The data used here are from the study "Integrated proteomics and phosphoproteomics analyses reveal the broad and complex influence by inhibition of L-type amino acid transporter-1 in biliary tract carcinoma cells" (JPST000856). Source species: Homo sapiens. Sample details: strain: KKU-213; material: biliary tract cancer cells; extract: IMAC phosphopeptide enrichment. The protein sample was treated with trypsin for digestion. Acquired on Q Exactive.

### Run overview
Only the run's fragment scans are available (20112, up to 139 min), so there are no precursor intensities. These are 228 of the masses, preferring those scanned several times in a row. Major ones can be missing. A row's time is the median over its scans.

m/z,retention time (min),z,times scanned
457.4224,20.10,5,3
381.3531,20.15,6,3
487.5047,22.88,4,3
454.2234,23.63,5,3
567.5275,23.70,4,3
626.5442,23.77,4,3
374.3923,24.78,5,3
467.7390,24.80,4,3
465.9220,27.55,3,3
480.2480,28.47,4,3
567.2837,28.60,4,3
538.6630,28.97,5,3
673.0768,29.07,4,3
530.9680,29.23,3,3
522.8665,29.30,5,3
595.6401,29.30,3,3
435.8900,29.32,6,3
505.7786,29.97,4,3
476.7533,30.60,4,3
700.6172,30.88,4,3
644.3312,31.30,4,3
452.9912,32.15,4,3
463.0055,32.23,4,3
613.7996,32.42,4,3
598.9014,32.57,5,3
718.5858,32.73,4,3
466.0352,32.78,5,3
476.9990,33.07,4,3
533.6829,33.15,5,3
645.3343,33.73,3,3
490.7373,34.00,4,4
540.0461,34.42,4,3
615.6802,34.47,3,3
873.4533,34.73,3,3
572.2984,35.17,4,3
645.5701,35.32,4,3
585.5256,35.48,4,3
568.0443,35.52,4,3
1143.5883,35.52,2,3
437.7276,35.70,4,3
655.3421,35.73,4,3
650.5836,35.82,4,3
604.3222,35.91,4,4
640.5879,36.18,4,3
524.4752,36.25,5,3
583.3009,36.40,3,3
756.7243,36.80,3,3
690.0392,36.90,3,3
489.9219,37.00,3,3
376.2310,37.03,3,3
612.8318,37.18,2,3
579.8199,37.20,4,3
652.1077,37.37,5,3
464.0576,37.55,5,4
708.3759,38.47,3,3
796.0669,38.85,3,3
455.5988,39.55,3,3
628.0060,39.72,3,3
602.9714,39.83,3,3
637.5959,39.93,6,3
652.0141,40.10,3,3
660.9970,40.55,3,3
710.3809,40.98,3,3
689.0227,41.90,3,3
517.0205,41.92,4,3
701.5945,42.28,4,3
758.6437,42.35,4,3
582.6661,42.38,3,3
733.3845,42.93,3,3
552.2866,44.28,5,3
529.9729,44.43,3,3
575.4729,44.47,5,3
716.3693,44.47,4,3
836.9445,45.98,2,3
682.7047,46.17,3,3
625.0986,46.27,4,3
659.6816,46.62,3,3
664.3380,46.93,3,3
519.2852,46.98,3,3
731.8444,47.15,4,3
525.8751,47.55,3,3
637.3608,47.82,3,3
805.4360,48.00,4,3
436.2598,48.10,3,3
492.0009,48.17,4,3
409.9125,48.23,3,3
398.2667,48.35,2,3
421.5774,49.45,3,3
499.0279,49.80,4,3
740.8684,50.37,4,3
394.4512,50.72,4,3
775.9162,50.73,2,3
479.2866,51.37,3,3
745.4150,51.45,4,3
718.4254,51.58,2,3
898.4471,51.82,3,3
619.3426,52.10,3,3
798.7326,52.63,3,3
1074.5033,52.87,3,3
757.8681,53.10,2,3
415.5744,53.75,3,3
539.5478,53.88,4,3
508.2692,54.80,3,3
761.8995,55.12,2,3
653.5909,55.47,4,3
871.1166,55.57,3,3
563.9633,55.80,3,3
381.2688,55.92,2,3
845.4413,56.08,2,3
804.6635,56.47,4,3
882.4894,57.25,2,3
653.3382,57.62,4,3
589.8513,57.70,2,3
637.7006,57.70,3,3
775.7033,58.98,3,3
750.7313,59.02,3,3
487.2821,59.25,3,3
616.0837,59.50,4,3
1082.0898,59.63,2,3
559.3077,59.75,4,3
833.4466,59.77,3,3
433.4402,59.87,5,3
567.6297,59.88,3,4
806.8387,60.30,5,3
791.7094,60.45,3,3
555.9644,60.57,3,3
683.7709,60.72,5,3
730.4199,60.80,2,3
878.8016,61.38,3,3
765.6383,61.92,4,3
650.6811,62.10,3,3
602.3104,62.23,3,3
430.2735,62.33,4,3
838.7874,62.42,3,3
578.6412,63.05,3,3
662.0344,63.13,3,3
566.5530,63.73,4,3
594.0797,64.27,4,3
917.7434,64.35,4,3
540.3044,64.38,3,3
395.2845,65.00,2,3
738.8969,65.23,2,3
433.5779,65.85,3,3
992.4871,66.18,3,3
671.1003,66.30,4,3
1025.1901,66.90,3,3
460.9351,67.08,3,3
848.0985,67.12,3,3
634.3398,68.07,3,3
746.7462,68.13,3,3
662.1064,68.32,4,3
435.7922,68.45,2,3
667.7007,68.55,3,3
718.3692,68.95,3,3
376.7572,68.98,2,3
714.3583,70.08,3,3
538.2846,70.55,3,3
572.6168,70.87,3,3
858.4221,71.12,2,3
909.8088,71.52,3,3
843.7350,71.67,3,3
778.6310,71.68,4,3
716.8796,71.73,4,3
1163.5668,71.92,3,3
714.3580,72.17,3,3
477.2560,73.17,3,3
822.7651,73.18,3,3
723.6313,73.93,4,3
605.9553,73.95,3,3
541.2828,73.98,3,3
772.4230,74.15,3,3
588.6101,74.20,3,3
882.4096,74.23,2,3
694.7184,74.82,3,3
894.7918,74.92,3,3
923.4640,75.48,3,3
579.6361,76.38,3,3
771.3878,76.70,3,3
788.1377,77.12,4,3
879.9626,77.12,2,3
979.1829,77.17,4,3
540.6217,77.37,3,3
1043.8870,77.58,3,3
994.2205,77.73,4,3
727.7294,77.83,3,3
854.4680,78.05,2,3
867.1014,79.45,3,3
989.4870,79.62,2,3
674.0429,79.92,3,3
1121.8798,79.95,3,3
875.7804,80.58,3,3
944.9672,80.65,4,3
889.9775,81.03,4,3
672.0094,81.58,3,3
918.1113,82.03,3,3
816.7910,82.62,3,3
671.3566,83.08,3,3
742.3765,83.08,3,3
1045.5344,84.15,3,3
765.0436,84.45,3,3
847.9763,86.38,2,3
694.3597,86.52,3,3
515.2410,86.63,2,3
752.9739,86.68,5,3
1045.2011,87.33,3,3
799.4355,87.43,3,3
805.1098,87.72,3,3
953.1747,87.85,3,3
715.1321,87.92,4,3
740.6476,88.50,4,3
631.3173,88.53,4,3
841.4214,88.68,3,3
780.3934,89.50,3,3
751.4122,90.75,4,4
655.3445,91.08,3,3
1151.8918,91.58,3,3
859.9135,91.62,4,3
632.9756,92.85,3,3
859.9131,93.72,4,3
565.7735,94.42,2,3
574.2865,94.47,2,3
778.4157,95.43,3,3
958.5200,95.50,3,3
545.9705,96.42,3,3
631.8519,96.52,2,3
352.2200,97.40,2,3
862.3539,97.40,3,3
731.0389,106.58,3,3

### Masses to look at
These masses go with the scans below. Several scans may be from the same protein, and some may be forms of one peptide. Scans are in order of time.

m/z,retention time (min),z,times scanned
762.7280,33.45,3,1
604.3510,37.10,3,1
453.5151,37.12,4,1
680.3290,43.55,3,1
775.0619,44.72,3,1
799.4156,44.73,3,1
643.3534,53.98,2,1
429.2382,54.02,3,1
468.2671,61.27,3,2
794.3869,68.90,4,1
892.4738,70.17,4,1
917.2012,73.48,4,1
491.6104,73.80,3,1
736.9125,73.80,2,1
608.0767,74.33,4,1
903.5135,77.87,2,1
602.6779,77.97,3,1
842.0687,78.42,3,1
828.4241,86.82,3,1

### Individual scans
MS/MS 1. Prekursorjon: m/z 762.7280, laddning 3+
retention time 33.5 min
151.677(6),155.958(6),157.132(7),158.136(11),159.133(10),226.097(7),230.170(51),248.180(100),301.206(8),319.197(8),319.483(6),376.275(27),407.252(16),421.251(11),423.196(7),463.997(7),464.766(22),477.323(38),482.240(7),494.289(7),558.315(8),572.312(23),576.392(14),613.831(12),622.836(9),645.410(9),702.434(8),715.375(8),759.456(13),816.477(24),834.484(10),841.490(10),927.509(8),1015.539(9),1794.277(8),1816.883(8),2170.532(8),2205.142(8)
Annotated peaks: -
Peptide: none found

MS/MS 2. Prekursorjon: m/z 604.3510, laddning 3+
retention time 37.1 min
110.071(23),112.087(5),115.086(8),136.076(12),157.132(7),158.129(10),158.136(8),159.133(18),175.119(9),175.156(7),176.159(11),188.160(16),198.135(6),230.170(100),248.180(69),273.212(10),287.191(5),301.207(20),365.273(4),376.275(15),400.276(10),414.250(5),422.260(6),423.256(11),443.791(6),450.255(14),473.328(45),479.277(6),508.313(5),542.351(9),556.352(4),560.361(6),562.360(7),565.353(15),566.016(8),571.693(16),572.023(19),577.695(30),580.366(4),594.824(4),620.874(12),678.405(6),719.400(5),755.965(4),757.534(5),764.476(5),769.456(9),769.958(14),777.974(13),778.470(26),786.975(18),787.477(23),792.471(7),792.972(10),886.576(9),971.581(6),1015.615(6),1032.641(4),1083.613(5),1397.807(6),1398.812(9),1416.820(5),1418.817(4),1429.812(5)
Annotated peaks: 230.170 cleaved tag; 473.328 y2; 301.207 b1; 572.023 parent-H3PO4 3+ isotope; 571.693 parent-H3PO4 3+; 376.275 y1; 620.874 b7-H3PO4 2+; 400.276 b2; 273.212 a1; 542.351 y3-H3PO4; 886.576 b4; 443.791 b4 2+; 1015.615 b5; 112.087 imm R-NH3; 508.313 b5 2+; 414.250 y5-H3PO4 2+; 757.534 b3
Peptide: [+229.1629]-AVK[+229.1629]EERS[+79.9663]PK[+229.1629]
P(correct): 0.99
Protein: Protein ELYS (AHCTF1, Q8WYP5)

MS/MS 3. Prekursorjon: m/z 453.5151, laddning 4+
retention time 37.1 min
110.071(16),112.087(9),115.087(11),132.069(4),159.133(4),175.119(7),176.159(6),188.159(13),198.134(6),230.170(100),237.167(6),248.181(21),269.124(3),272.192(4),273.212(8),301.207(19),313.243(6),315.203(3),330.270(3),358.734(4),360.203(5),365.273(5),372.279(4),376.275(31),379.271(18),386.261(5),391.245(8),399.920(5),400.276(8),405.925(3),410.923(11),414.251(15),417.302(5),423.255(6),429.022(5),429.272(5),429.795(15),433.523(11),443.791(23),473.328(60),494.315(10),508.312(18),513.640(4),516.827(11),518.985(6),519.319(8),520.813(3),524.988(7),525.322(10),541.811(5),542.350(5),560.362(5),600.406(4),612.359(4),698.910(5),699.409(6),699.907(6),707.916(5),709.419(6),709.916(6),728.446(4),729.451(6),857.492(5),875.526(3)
Same neutral mass as scan 2, at another charge and at about the same time. Shared peaks include that scan's b1, b2, b4 2+, b5 2+, y1 and y2.
Annotated peaks: 230.170 cleaved tag; 473.328 y2; 376.275 y1; 443.791 b4 2+; 301.207 b1; 379.271 b3 2+; 508.312 b5 2+; 414.251 y5-H3PO4 2+; 112.087 imm R-NH3; 400.276 b2; 273.212 a1; 391.245 b6 3+; 237.167 y2 2+; 542.350 y3-H3PO4; 429.022 parent-H3PO4 4+; 429.272 parent-H3PO4 4+ isotope; 372.279 a2
Peptide: [+229.1629]-AVK[+229.1629]EERS[+79.9663]PK[+229.1629]
P(correct): 0.99
Protein: Protein ELYS (AHCTF1, Q8WYP5)

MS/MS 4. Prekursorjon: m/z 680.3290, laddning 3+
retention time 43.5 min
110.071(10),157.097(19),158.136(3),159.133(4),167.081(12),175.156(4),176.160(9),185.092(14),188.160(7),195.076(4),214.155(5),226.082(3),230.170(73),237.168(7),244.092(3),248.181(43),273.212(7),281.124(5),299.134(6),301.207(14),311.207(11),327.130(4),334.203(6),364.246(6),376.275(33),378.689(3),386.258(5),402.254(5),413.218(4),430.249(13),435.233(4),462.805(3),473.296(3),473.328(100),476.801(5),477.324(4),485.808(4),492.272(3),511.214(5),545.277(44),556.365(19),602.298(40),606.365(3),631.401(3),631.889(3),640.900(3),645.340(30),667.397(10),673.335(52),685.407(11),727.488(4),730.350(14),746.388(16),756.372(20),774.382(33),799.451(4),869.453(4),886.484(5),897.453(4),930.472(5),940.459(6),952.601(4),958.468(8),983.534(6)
Annotated peaks: 473.328 y2; 230.170 cleaved tag; 673.335 b5; 545.277 b3; 602.298 b4; 376.275 y1; 774.382 b6; 645.340 a5; 756.372 b6-H2O; 157.097 int. PS-CO; 556.365 y3-H3PO4; 746.388 a6; 301.207 b1; 185.092 int. PS; 430.249 b2; 167.081 int. PS-H2O; 685.407 y4-H3PO4; 958.468 b8; 237.168 y2 2+; 273.212 a1; 299.134 int. PSN; 983.534 y7-H3PO4; 940.459 b8-H2O; 281.124 int. PSN-H2O; 930.472 a8; 886.484 y6-H3PO4; 402.254 a2; 799.451 y5-H3PO4; 244.092 int. NE; 226.082 int. NE-H2O; 492.272 y7-H3PO4 2+
Peptide: [+229.1629]-AEDGATPSPSNET[+79.9663]PK[+229.1629]
P(correct): 0.99
Protein: Myristoylated alanine-rich C-kinase substrate (MARCKS, P29966)

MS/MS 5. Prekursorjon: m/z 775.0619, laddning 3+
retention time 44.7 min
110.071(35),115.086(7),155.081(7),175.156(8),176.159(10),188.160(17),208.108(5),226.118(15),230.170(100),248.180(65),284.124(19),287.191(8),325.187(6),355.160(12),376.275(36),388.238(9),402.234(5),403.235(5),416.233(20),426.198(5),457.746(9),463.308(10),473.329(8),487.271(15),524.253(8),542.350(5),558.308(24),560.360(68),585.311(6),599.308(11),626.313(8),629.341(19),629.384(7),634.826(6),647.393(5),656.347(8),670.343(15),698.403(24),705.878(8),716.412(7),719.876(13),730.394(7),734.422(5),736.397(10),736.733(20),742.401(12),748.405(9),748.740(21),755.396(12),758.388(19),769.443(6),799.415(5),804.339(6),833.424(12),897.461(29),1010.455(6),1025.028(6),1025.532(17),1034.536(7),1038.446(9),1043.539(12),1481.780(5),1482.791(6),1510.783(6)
Annotated peaks: 230.170 cleaved tag; 560.360 y3; 376.275 y1; 897.461 b7-NH3; 558.308 b4; 416.233 b2; 629.341 b5; 284.124 int. PGE; 758.388 b6; 670.343 b12 2+; 487.271 b3; 719.876 b13 2+; 833.424 b16-H3PO4 2+; 742.401 parent-H3PO4 3+; 355.160 int. PGEA; 755.396 b14 2+; 599.308 b10 2+; 463.308 y2; 457.746 b7 2+; 388.238 a2; 626.313 b11-NH3 2+; 287.191 b1; 716.412 y5-H3PO4; 730.394 a6; 155.081 int. PG; 629.384 y4-H2O; 634.826 b11 2+; 647.393 y4; 542.350 y3-H2O; 426.198 int. PGEAA
Peptide: [+229.1629]-GEAAAERPGEAAVAS[+79.9663]SPSK[+229.1629]
P(correct): 0.60
Other candidates: [+229.1629]-GEAAAERPGEAAVASS[+79.9663]PSK[+229.1629], probability 0.40
Same sequence; the site is what is uncertain.
Protein: Myristoylated alanine-rich C-kinase substrate (MARCKS, P29966)

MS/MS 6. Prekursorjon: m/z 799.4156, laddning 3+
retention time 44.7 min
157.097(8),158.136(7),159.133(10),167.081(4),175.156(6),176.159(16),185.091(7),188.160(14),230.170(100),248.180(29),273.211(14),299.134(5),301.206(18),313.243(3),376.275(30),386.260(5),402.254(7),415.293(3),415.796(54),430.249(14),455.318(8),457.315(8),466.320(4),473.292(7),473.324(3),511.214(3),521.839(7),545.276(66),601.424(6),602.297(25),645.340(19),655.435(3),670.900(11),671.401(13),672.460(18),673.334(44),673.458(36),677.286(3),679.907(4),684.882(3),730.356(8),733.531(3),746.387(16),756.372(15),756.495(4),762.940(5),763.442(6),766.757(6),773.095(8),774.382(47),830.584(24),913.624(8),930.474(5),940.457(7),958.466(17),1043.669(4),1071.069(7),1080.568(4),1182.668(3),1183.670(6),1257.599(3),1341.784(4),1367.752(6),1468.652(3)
Compared with scan 4, the neutral mass is about 357.26 Da heavier. Recurring here: that scan's b1, b2, b3, b4, b5, b6, b8 and y1. Shifted by that mass, divided by the ion's charge: that scan's y2 to 830.584 (y3 here), y2 2+ to 415.796 (y3 2+ here).
Annotated peaks: 230.170 cleaved tag; 545.276 b3; 415.796 y3 2+; 774.382 b6; 673.334 b5; 376.275 y1; 602.297 b4; 830.584 y3; 645.340 a5; 301.206 b1; 958.466 b8; 746.387 a6; 756.372 b6-H2O; 430.249 b2; 273.211 a1; 671.401 y8-H3PO4 2+ isotope; 670.900 y8-H3PO4 2+; 913.624 y4-H3PO4; 455.318 int. PK[+229.1629]; 157.097 int. PS-CO; 457.315 y4-H3PO4 2+; 185.091 int. PS; 940.457 b8-H2O; 521.839 y5-H3PO4 2+; 402.254 a2; 766.757 parent-H3PO4 3+; 763.442 y10-H3PO4 2+ isotope; 930.474 a8; 762.940 y10-H3PO4 2+; 299.134 int. PSN; 167.081 int. PS-H2O; 733.531 y2
Peptide: [+229.1629]-AEDGATPSPSNET[+79.9663]PK[+229.1629]K[+229.1629]
P(correct): 0.98
Protein: Myristoylated alanine-rich C-kinase substrate (MARCKS, P29966)

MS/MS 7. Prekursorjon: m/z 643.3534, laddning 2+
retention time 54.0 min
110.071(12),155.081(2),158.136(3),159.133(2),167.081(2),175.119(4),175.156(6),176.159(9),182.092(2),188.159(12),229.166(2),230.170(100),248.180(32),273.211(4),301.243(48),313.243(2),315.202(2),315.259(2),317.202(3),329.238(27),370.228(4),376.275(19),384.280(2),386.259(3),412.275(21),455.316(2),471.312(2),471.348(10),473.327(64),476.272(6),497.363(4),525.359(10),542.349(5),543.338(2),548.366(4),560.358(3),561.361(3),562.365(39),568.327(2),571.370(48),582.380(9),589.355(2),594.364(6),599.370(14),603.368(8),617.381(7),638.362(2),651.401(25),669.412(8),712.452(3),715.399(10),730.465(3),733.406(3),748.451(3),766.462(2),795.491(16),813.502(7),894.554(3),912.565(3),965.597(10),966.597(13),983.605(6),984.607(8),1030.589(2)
Annotated peaks: 230.170 cleaved tag; 473.327 y2; 301.243 a1; 329.238 b1; 412.275 b2-CH4SO; 376.275 y1; 599.370 y4-H3PO4; 715.399 b5-H3PO4; 525.359 b3-CH4SO; 582.380 b4-CH4SO; 476.272 b2; 594.364 parent-H3PO4 2+; 542.349 y3-H3PO4; 561.361 a3; 712.452 y5-H3PO4; 589.355 b3; 455.316 y2-H2O
Peptide: [+229.1629]-VM[+15.9949]IGS[+79.9663]PK[+229.1629]
P(correct): 0.99
Protein: Tensin-3 (TNS3, Q68CZ2)

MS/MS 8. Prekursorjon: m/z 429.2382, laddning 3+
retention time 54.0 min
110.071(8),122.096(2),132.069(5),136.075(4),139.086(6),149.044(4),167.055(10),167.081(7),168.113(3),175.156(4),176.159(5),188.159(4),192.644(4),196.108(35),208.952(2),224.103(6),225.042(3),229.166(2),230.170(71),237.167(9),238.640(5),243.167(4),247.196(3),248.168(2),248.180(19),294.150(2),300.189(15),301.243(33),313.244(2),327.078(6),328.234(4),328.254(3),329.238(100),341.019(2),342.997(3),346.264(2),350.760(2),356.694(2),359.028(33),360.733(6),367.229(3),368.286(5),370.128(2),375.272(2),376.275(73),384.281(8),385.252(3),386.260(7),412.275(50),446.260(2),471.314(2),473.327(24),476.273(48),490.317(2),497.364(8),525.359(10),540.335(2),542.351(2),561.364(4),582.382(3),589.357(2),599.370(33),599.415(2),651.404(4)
The same neutral mass as scan 7, in a different charge state and at about the same time. Recurring here: that scan's b1, b2, b3, y1 and y2.
Annotated peaks: 329.238 b1; 376.275 y1; 230.170 cleaved tag; 412.275 b2-CH4SO; 476.273 b2; 599.370 y4-H3PO4; 301.243 a1; 473.327 y2; 300.189 y4-H3PO4 2+; 525.359 b3-CH4SO; 237.167 y2 2+; 561.364 a3; 582.382 b4-CH4SO; 542.351 y3-H3PO4; 589.357 b3
Peptide: [+229.1629]-VM[+15.9949]IGS[+79.9663]PK[+229.1629]
P(correct): 0.99
Protein: Tensin-3 (TNS3, Q68CZ2)

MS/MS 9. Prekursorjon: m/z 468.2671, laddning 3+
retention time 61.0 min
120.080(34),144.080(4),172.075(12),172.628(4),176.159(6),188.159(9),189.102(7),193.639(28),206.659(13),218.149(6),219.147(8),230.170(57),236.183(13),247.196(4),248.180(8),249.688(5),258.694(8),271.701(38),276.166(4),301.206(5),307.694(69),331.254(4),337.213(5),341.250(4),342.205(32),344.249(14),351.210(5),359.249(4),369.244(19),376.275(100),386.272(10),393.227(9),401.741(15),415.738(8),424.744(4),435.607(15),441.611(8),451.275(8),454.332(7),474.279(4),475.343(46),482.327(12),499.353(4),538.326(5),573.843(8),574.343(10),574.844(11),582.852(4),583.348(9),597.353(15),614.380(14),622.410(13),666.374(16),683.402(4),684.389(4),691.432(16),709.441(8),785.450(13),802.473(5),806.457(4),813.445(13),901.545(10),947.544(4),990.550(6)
Annotated peaks: 376.275 y1; 307.694 b3 2+; 230.170 cleaved tag; 475.343 y2; 120.080 imm F; 342.205 b4-H3PO4 2+; 193.639 b1 2+; 691.432 y4-H3PO4; 597.353 b3-NH3; 435.607 parent-H3PO4 3+; 614.380 b3; 622.410 y3; 482.327 b2-NH3; 386.272 b1; 415.738 b5-H3PO4 2+; 806.457 y5-H3PO4; 683.402 b4-H3PO4; 359.249 y1-NH3; 499.353 b2
Peptide: [+229.1629]-RIDS[+79.9663]FVK[+229.1629]
P(correct): 0.99
Protein: Inactive rhomboid protein 1 (RHBDF1, Q96CC6)

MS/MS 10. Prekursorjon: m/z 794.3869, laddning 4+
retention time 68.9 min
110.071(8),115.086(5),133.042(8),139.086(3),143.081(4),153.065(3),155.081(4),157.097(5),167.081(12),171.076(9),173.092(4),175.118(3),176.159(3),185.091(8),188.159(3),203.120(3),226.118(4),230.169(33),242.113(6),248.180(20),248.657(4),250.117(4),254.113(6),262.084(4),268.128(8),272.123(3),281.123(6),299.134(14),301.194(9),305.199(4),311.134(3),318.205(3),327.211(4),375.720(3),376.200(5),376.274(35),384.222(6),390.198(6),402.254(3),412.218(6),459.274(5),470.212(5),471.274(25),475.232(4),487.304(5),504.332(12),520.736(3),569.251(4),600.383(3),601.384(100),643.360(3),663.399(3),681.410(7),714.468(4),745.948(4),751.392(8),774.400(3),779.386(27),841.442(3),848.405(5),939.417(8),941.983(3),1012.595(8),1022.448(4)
Annotated peaks: 601.384 y3; 376.274 y1; 230.169 cleaved tag; 779.386 b5; 471.274 b3-H3PO4; 299.134 int. PSN; 504.332 y2; 167.081 int. SP-H2O; 301.194 y3 2+; 1012.595 y7; 133.042 imm C(cam); 185.091 int. SP; 939.417 b6; 751.392 a5; 681.410 b5-H3PO4; 254.113 int. SSP-H2O; 281.123 int. PSN-H2O; 412.218 int. PSNI; 157.097 int. SP-CO; 487.304 y2-NH3; 1022.448 b7-H2O; 226.118 int. PQ; 155.081 int. TA-H2O; 173.092 int. TA; 714.468 y4; 569.251 b3; 262.084 int. C[+57.0215]T; 272.123 int. SSP; 841.442 b6-H3PO4; 402.254 b2
Peptide: [+229.1629]-ATS[+79.9663]PLC[+57.0215]TSTASMVSSSPSTPSNIPQK[+229.1629]
P(correct): 0.90
Protein: CAP-Gly domain-containing linker protein 1 (CLIP1, P30622)

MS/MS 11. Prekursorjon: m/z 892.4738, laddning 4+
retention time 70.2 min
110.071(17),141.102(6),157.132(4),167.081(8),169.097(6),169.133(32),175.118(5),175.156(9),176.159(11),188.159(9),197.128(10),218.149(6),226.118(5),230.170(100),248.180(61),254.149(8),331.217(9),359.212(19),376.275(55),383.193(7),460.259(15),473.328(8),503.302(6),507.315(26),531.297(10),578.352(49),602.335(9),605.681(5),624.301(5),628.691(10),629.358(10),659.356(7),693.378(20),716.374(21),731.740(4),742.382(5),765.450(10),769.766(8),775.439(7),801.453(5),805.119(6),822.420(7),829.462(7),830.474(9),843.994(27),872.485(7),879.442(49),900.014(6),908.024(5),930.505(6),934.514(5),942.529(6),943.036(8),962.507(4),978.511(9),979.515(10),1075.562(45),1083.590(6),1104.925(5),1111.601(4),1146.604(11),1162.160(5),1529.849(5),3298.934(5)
Annotated peaks: 230.170 cleaved tag; 376.275 y1; 578.352 y3; 879.442 y6; 1075.562 y8; 169.133 int. PV-CO; 507.315 y2; 716.374 b6; 693.378 y4; 359.212 b1; 460.259 b2; 1146.604 y9; 197.128 int. PV; 531.297 b3; 765.450 b11 2+; 979.515 y7 isotope; 602.335 b4; 331.217 a1; 978.511 y7; 943.036 b14-H3PO4 2+ isotope; 254.149 int. PVG; 822.420 y5; 829.462 b7; 659.356 b5; 383.193 int. PVGE; 942.529 b14-H3PO4 2+; 169.097 int. AP; 930.505 b8; 141.102 int. AP-CO; 503.302 a3; 605.681 b13 3+; 1162.160 b18-H3PO4 2+; 908.024 b13 2+; 226.118 int. PQ
Peptide: [+229.1629]-ETAAGGLTLK[+229.1629]EERS[+79.9663]PQTLAPVGEDAMK[+229.1629]
P(correct): 0.98
Protein: Symplekin (SYMPK, Q92797)

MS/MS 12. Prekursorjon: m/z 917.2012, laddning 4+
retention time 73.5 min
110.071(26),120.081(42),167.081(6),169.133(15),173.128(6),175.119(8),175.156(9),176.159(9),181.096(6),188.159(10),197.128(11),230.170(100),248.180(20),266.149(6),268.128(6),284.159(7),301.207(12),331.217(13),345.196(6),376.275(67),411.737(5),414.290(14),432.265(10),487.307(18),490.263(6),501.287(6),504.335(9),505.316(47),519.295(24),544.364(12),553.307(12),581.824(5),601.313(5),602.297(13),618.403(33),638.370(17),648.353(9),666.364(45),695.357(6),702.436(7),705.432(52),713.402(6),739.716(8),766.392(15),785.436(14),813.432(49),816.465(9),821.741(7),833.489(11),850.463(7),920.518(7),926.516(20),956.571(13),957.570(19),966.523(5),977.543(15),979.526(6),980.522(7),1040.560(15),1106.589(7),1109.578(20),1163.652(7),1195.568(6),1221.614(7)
Annotated peaks: 230.170 cleaved tag; 376.275 y1; 705.432 y4; 813.432 b5; 505.316 y2; 666.364 b4; 120.081 imm F; 618.403 y3; 110.071 imm H; 519.295 b3; 926.516 b6; 1109.578 b8-H3PO4; 487.307 y2-H2O; 638.370 a4; 1040.560 b7; 977.543 y7; 785.436 a5; 331.217 b1; 833.489 y5; 432.265 b2; 816.465 y5-NH3; 648.353 b4-H2O; 1106.589 y8; 1221.614 y9; 920.518 y6; 850.463 int. PEK[+229.1629]EH; 501.287 b3-H2O; 713.402 int. PEK[+229.1629]E
Peptide: [+229.1629]-TTSFFLNS[+79.9663]PEK[+229.1629]EHQEMDEGSQSLEK[+229.1629]
P(correct): 0.99
Protein: Protein ELYS (AHCTF1, Q8WYP5)

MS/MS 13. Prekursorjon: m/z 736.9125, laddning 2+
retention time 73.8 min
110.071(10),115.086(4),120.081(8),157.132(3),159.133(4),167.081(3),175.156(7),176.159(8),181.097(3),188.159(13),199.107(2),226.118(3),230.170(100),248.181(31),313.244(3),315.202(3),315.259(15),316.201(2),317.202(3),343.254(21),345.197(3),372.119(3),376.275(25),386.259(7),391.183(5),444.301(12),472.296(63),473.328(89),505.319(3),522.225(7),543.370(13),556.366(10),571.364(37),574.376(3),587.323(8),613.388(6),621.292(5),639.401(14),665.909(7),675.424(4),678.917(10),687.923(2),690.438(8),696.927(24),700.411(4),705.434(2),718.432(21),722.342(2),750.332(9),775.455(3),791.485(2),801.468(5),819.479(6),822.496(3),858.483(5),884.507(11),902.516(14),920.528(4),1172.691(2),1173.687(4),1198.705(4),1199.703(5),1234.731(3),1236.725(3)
Annotated peaks: 230.170 cleaved tag; 473.328 y2; 472.296 b2; 571.364 b3; 376.275 y1; 718.432 b4; 343.254 b1; 315.259 a1; 902.516 b6-H3PO4; 543.370 a3; 444.301 a2; 556.366 y3-H3PO4; 690.438 a4; 120.081 imm F; 819.479 b5; 801.468 b5-H2O; 791.485 a5; 687.923 parent-H3PO4 2+
Peptide: [+229.1629]-LEVFTT[+79.9663]PK[+229.1629]
P(correct): 0.95
Other candidates: [+229.1629]-LEVFT[+79.9663]TPK[+229.1629], probability 0.05
Same sequence; the site is what is uncertain.
Protein: Protein ELYS (AHCTF1, Q8WYP5)

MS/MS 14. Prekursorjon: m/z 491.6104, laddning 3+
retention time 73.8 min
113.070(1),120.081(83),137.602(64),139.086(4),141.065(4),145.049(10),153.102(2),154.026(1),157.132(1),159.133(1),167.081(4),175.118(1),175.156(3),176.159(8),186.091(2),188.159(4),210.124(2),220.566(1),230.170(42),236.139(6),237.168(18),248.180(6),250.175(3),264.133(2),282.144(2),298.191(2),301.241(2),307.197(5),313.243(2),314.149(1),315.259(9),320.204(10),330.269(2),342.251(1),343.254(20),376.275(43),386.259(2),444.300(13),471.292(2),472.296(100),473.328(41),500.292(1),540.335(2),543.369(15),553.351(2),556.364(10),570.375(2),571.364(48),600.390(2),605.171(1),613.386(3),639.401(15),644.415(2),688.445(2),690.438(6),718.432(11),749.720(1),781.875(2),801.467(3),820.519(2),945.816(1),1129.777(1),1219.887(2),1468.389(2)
Same neutral mass as scan 13, in a different charge state and at about the same time. The peaks in common include that scan's b1, b2, b3, b4, y1 and y2.
Annotated peaks: 472.296 b2; 120.081 imm F; 571.364 b3; 376.275 y1; 230.170 cleaved tag; 473.328 y2; 343.254 b1; 237.168 y2 2+; 543.369 a3; 444.300 a2; 718.432 b4; 556.364 y3-H3PO4; 315.259 a1; 690.438 a4; 801.467 b5-H2O; 553.351 b3-H2O
Peptide: [+229.1629]-LEVFTT[+79.9663]PK[+229.1629]
P(correct): 0.80
Other candidates: [+229.1629]-LEVFT[+79.9663]TPK[+229.1629], probability 0.15
Same sequence; the site is what is uncertain.
Protein: Protein ELYS (AHCTF1, Q8WYP5)

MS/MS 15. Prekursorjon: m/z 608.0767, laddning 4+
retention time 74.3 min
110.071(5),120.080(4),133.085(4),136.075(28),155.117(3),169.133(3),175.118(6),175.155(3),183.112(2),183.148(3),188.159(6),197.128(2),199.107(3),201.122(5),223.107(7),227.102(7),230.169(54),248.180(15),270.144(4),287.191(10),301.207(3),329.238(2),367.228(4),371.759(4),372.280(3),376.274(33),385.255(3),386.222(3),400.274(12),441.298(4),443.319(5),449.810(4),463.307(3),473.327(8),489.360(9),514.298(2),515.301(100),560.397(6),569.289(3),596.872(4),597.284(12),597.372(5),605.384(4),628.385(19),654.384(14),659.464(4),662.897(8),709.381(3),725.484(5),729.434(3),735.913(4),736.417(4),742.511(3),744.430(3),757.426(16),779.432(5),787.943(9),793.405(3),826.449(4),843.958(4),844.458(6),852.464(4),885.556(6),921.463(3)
Annotated peaks: 515.301 b3; 230.169 cleaved tag; 376.274 y1; 136.075 imm Y; 628.385 b4; 757.426 b5; 400.274 b2; 287.191 b1; 787.943 y11-H3PO4 2+; 662.897 y9-H3PO4 2+; 844.458 b6; 725.484 y4-NH3; 605.384 y8-H3PO4 2+; 826.449 b6-H2O; 852.464 y12-H3PO4 2+; 449.810 y5 2+; 371.759 y4 2+; 441.298 y5-NH3 2+; 372.280 a2; 729.434 a5; 742.511 y4; 744.430 y10-H3PO4 2+
Peptide: [+229.1629]-GLDIESYDS[+79.9663]LERPLRK[+229.1629]
P(correct): 0.98
Protein: Inactive tyrosine-protein kinase PEAK1 (PEAK1, Q9H792)

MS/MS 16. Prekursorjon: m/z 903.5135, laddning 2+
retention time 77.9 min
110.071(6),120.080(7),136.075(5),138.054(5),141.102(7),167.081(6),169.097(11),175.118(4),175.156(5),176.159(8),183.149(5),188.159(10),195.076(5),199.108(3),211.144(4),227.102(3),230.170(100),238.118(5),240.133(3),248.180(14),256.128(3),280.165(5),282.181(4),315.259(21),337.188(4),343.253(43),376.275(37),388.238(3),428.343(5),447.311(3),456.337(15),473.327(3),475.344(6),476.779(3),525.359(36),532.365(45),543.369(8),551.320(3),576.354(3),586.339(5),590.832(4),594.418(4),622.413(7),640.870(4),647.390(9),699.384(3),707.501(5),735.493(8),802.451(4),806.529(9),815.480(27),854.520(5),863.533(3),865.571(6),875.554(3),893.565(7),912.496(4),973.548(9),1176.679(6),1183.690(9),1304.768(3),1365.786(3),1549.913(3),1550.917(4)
Annotated peaks: 230.170 cleaved tag; 532.365 y3; 343.253 b1; 376.275 y1; 525.359 b3-H3PO4; 815.480 y6; 315.259 a1; 456.337 b2; 169.097 int. PA; 647.390 y4; 806.529 b6-H3PO4; 1183.690 y10; 973.548 y8; 735.493 b5-H3PO4; 141.102 int. PA-CO; 893.565 b7-H3PO4; 622.413 b4-H3PO4; 475.344 y2; 1176.679 b10-H3PO4; 238.118 int. ASP-H2O; 428.343 a2; 854.520 parent-H3PO4 2+; 183.149 int. PL-CO; 211.144 int. PL; 282.181 int. PLA; 1365.786 y12-H3PO4; 256.128 int. ASP
Peptide: [+229.1629]-LIS[+79.9663]PLASPADGVK[+229.1629]
P(correct): 0.99
Protein: Protein ELYS (AHCTF1, Q8WYP5)

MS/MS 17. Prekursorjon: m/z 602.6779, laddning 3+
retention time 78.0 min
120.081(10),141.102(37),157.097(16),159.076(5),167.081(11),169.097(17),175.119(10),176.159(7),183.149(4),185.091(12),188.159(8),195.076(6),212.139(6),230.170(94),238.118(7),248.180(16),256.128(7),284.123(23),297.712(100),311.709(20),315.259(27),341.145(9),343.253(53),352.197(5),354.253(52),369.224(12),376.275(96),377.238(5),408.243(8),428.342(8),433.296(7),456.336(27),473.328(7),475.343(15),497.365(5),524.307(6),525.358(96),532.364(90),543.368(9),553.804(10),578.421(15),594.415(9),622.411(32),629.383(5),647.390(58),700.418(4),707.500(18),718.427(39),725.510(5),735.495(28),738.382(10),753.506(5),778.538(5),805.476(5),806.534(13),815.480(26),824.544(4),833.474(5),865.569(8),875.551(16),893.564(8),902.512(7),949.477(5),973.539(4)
The same neutral mass as scan 16, at another charge and at about the same time. Recurring here: scan 16's b1, b2, y1, y2, y3, y4, y6 and y8.
Annotated peaks: 525.358 b3-H3PO4; 376.275 y1; 230.170 cleaved tag; 532.364 y3; 647.390 y4; 343.253 b1; 718.427 y5; 141.102 int. PA-CO; 622.411 b4-H3PO4; 735.495 b5-H3PO4; 456.336 b2; 315.259 a1; 815.480 y6; 284.123 int. PAD; 169.097 int. PA; 157.097 int. GV; 475.343 y2; 806.534 b6-H3PO4; 185.091 int. SP; 167.081 int. SP-H2O; 341.145 int. PADG; 428.342 a2; 408.243 y6 2+; 893.564 b7-H3PO4; 238.118 int. ASP-H2O; 902.512 y7; 256.128 int. ASP; 833.474 b5; 805.476 a5; 159.076 int. AS; 629.383 y4-H2O; 973.539 y8; 700.418 y5-H2O
Peptide: [+229.1629]-LIS[+79.9663]PLASPADGVK[+229.1629]
P(correct): 0.99
Protein: Protein ELYS (AHCTF1, Q8WYP5)

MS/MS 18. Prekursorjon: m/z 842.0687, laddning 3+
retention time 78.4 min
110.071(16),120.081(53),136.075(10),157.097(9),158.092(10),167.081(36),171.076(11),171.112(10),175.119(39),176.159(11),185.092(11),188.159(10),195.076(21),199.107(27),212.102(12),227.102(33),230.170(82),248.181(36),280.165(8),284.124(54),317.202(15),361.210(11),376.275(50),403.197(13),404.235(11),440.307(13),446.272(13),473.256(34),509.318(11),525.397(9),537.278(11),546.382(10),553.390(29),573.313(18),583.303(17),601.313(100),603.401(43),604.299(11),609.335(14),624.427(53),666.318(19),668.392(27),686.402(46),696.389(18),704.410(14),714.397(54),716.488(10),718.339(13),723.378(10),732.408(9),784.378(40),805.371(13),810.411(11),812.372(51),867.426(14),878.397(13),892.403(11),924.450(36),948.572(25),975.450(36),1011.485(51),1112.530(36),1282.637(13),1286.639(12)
Annotated peaks: 601.313 b4-H3PO4; 230.170 cleaved tag; 714.397 b5-H3PO4; 284.124 int. PEG; 120.081 imm F; 812.372 b5; 1011.485 y10; 784.378 a5; 175.119 y1; 1112.530 y11; 924.450 y9; 473.256 b3-H3PO4; 317.202 b1; 609.335 y5; 867.426 y8; 446.272 y4; 1282.637 y13; 404.235 b2; 892.403 b6-NH3; 810.411 y7; 723.378 y6; 136.075 imm Y; 158.092 y1-NH3
Peptide: [+229.1629]-SSS[+79.9663]QIPEGFGLTSGGSNYSLAR
P(correct): 0.95
Protein: WD repeat-containing protein 7 (WDR7, Q9Y4E6)

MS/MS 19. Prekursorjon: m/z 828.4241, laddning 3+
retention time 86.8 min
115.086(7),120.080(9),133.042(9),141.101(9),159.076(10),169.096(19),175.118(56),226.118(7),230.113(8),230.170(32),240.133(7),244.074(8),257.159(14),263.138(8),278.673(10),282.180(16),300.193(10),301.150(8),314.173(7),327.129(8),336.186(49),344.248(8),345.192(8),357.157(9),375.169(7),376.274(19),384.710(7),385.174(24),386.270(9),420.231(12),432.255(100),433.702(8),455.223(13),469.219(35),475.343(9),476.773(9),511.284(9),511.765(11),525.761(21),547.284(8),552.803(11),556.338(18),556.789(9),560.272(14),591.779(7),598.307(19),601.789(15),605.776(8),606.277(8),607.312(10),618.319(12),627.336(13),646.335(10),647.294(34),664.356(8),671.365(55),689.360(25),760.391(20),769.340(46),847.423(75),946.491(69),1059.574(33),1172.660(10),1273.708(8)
Annotated peaks: 432.255 y4; 847.423 y9; 946.491 y10; 175.118 y1; 671.365 b4-H3PO4; 336.186 b4-H3PO4 2+; 769.340 b4; 469.219 b6 2+; 647.294 b9-H2O 2+; 1059.574 y11; 230.170 cleaved tag; 689.360 y7; 385.174 b4 2+; 525.761 b7 2+; 760.391 y8; 169.096 int. PA; 556.338 b3-H3PO4; 282.180 int. PAL; 257.159 y2-NH3; 618.319 y6; 420.231 b6-H3PO4 2+; 607.312 b9-H3PO4 2+; 278.673 b3-H3PO4 2+; 300.193 int. IVS; 159.076 int. SA; 1172.660 y12; 386.270 b1; 556.789 b8-H3PO4 2+; 476.773 b7-H3PO4 2+; 133.042 imm C(cam); 357.157 int. LC[+57.0215]T-H2O; 141.101 int. PA-CO; 230.113 int. SAA; 433.702 b5 2+; 301.150 y6-NH3 2+; 606.277 b8 2+ isotope; 547.284 y5; 605.776 b8 2+; 1273.708 y13; 384.710 b5-H3PO4 2+; 375.169 int. LC[+57.0215]T
Peptide: [+229.1629]-RT[+79.9663]SDPALC[+57.0215]TLIVSAAADSAVR
P(correct): 0.50
Other candidates: [+229.1629]-RTS[+79.9663]DPALC[+57.0215]TLIVSAAADSAVR, probability 0.45
Same sequence; the site is what is uncertain.
Protein: Elongator complex protein 2 (ELP2, Q6IA86)

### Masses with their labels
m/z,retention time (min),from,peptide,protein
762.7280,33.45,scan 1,unassigned,-
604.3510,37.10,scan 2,[+229.1629]-AVK[+229.1629]EERS[+79.9663]PK[+229.1629],AHCTF1
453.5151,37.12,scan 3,[+229.1629]-AVK[+229.1629]EERS[+79.9663]PK[+229.1629],AHCTF1
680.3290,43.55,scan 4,[+229.1629]-AEDGATPSPSNET[+79.9663]PK[+229.1629],MARCKS
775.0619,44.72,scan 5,[+229.1629]-GEAAAERPGEAAVAS[+79.9663]SPSK[+229.1629] (site uncertain),MARCKS
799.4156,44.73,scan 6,[+229.1629]-AEDGATPSPSNET[+79.9663]PK[+229.1629]K[+229.1629],MARCKS
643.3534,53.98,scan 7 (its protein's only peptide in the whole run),[+229.1629]-VM[+15.9949]IGS[+79.9663]PK[+229.1629],TNS3 (rests on one peptide)
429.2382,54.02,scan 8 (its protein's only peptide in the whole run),[+229.1629]-VM[+15.9949]IGS[+79.9663]PK[+229.1629],TNS3 (rests on one peptide)
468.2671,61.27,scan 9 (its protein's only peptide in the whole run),[+229.1629]-RIDS[+79.9663]FVK[+229.1629],RHBDF1 (rests on one peptide)
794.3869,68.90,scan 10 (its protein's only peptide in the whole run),[+229.1629]-ATS[+79.9663]PLC[+57.0215]TSTASMVSSSPSTPSNIPQK[+229.1629],CLIP1 (rests on one peptide)
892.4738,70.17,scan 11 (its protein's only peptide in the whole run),[+229.1629]-ETAAGGLTLK[+229.1629]EERS[+79.9663]PQTLAPVGEDAMK[+229.1629],SYMPK (rests on one peptide)
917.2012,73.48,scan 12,[+229.1629]-TTSFFLNS[+79.9663]PEK[+229.1629]EHQEMDEGSQSLEK[+229.1629],AHCTF1
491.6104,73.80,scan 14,[+229.1629]-LEVFTT[+79.9663]PK[+229.1629] (site uncertain),AHCTF1
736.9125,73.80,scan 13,[+229.1629]-LEVFTT[+79.9663]PK[+229.1629] (site uncertain),AHCTF1
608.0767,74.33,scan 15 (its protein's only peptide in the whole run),[+229.1629]-GLDIESYDS[+79.9663]LERPLRK[+229.1629],PEAK1 (rests on one peptide)
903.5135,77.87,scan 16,[+229.1629]-LIS[+79.9663]PLASPADGVK[+229.1629],AHCTF1
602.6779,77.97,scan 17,[+229.1629]-LIS[+79.9663]PLASPADGVK[+229.1629],AHCTF1
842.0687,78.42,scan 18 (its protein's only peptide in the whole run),[+229.1629]-SSS[+79.9663]QIPEGFGLTSGGSNYSLAR,WDR7 (rests on one peptide)
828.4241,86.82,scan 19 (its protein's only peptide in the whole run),[+229.1629]-RT[+79.9663]SDPALC[+57.0215]TLIVSAAADSAVR (site uncertain),ELP2 (rests on one peptide)

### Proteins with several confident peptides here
- Scans 2, 3, 12, 13, 14, 16 and 17: 4 peptides of Protein ELYS (AHCTF1, Q8WYP5). These scans cover residues 1252-1259, 1276-1300, 1990-1998 and 2220-2232 of its 2266 residues.
- Scans 4, 5 and 6: 3 peptides of Myristoylated alanine-rich C-kinase substrate (MARCKS, P29966). These scans cover residues 12-30 and 138-153 of its 332 residues.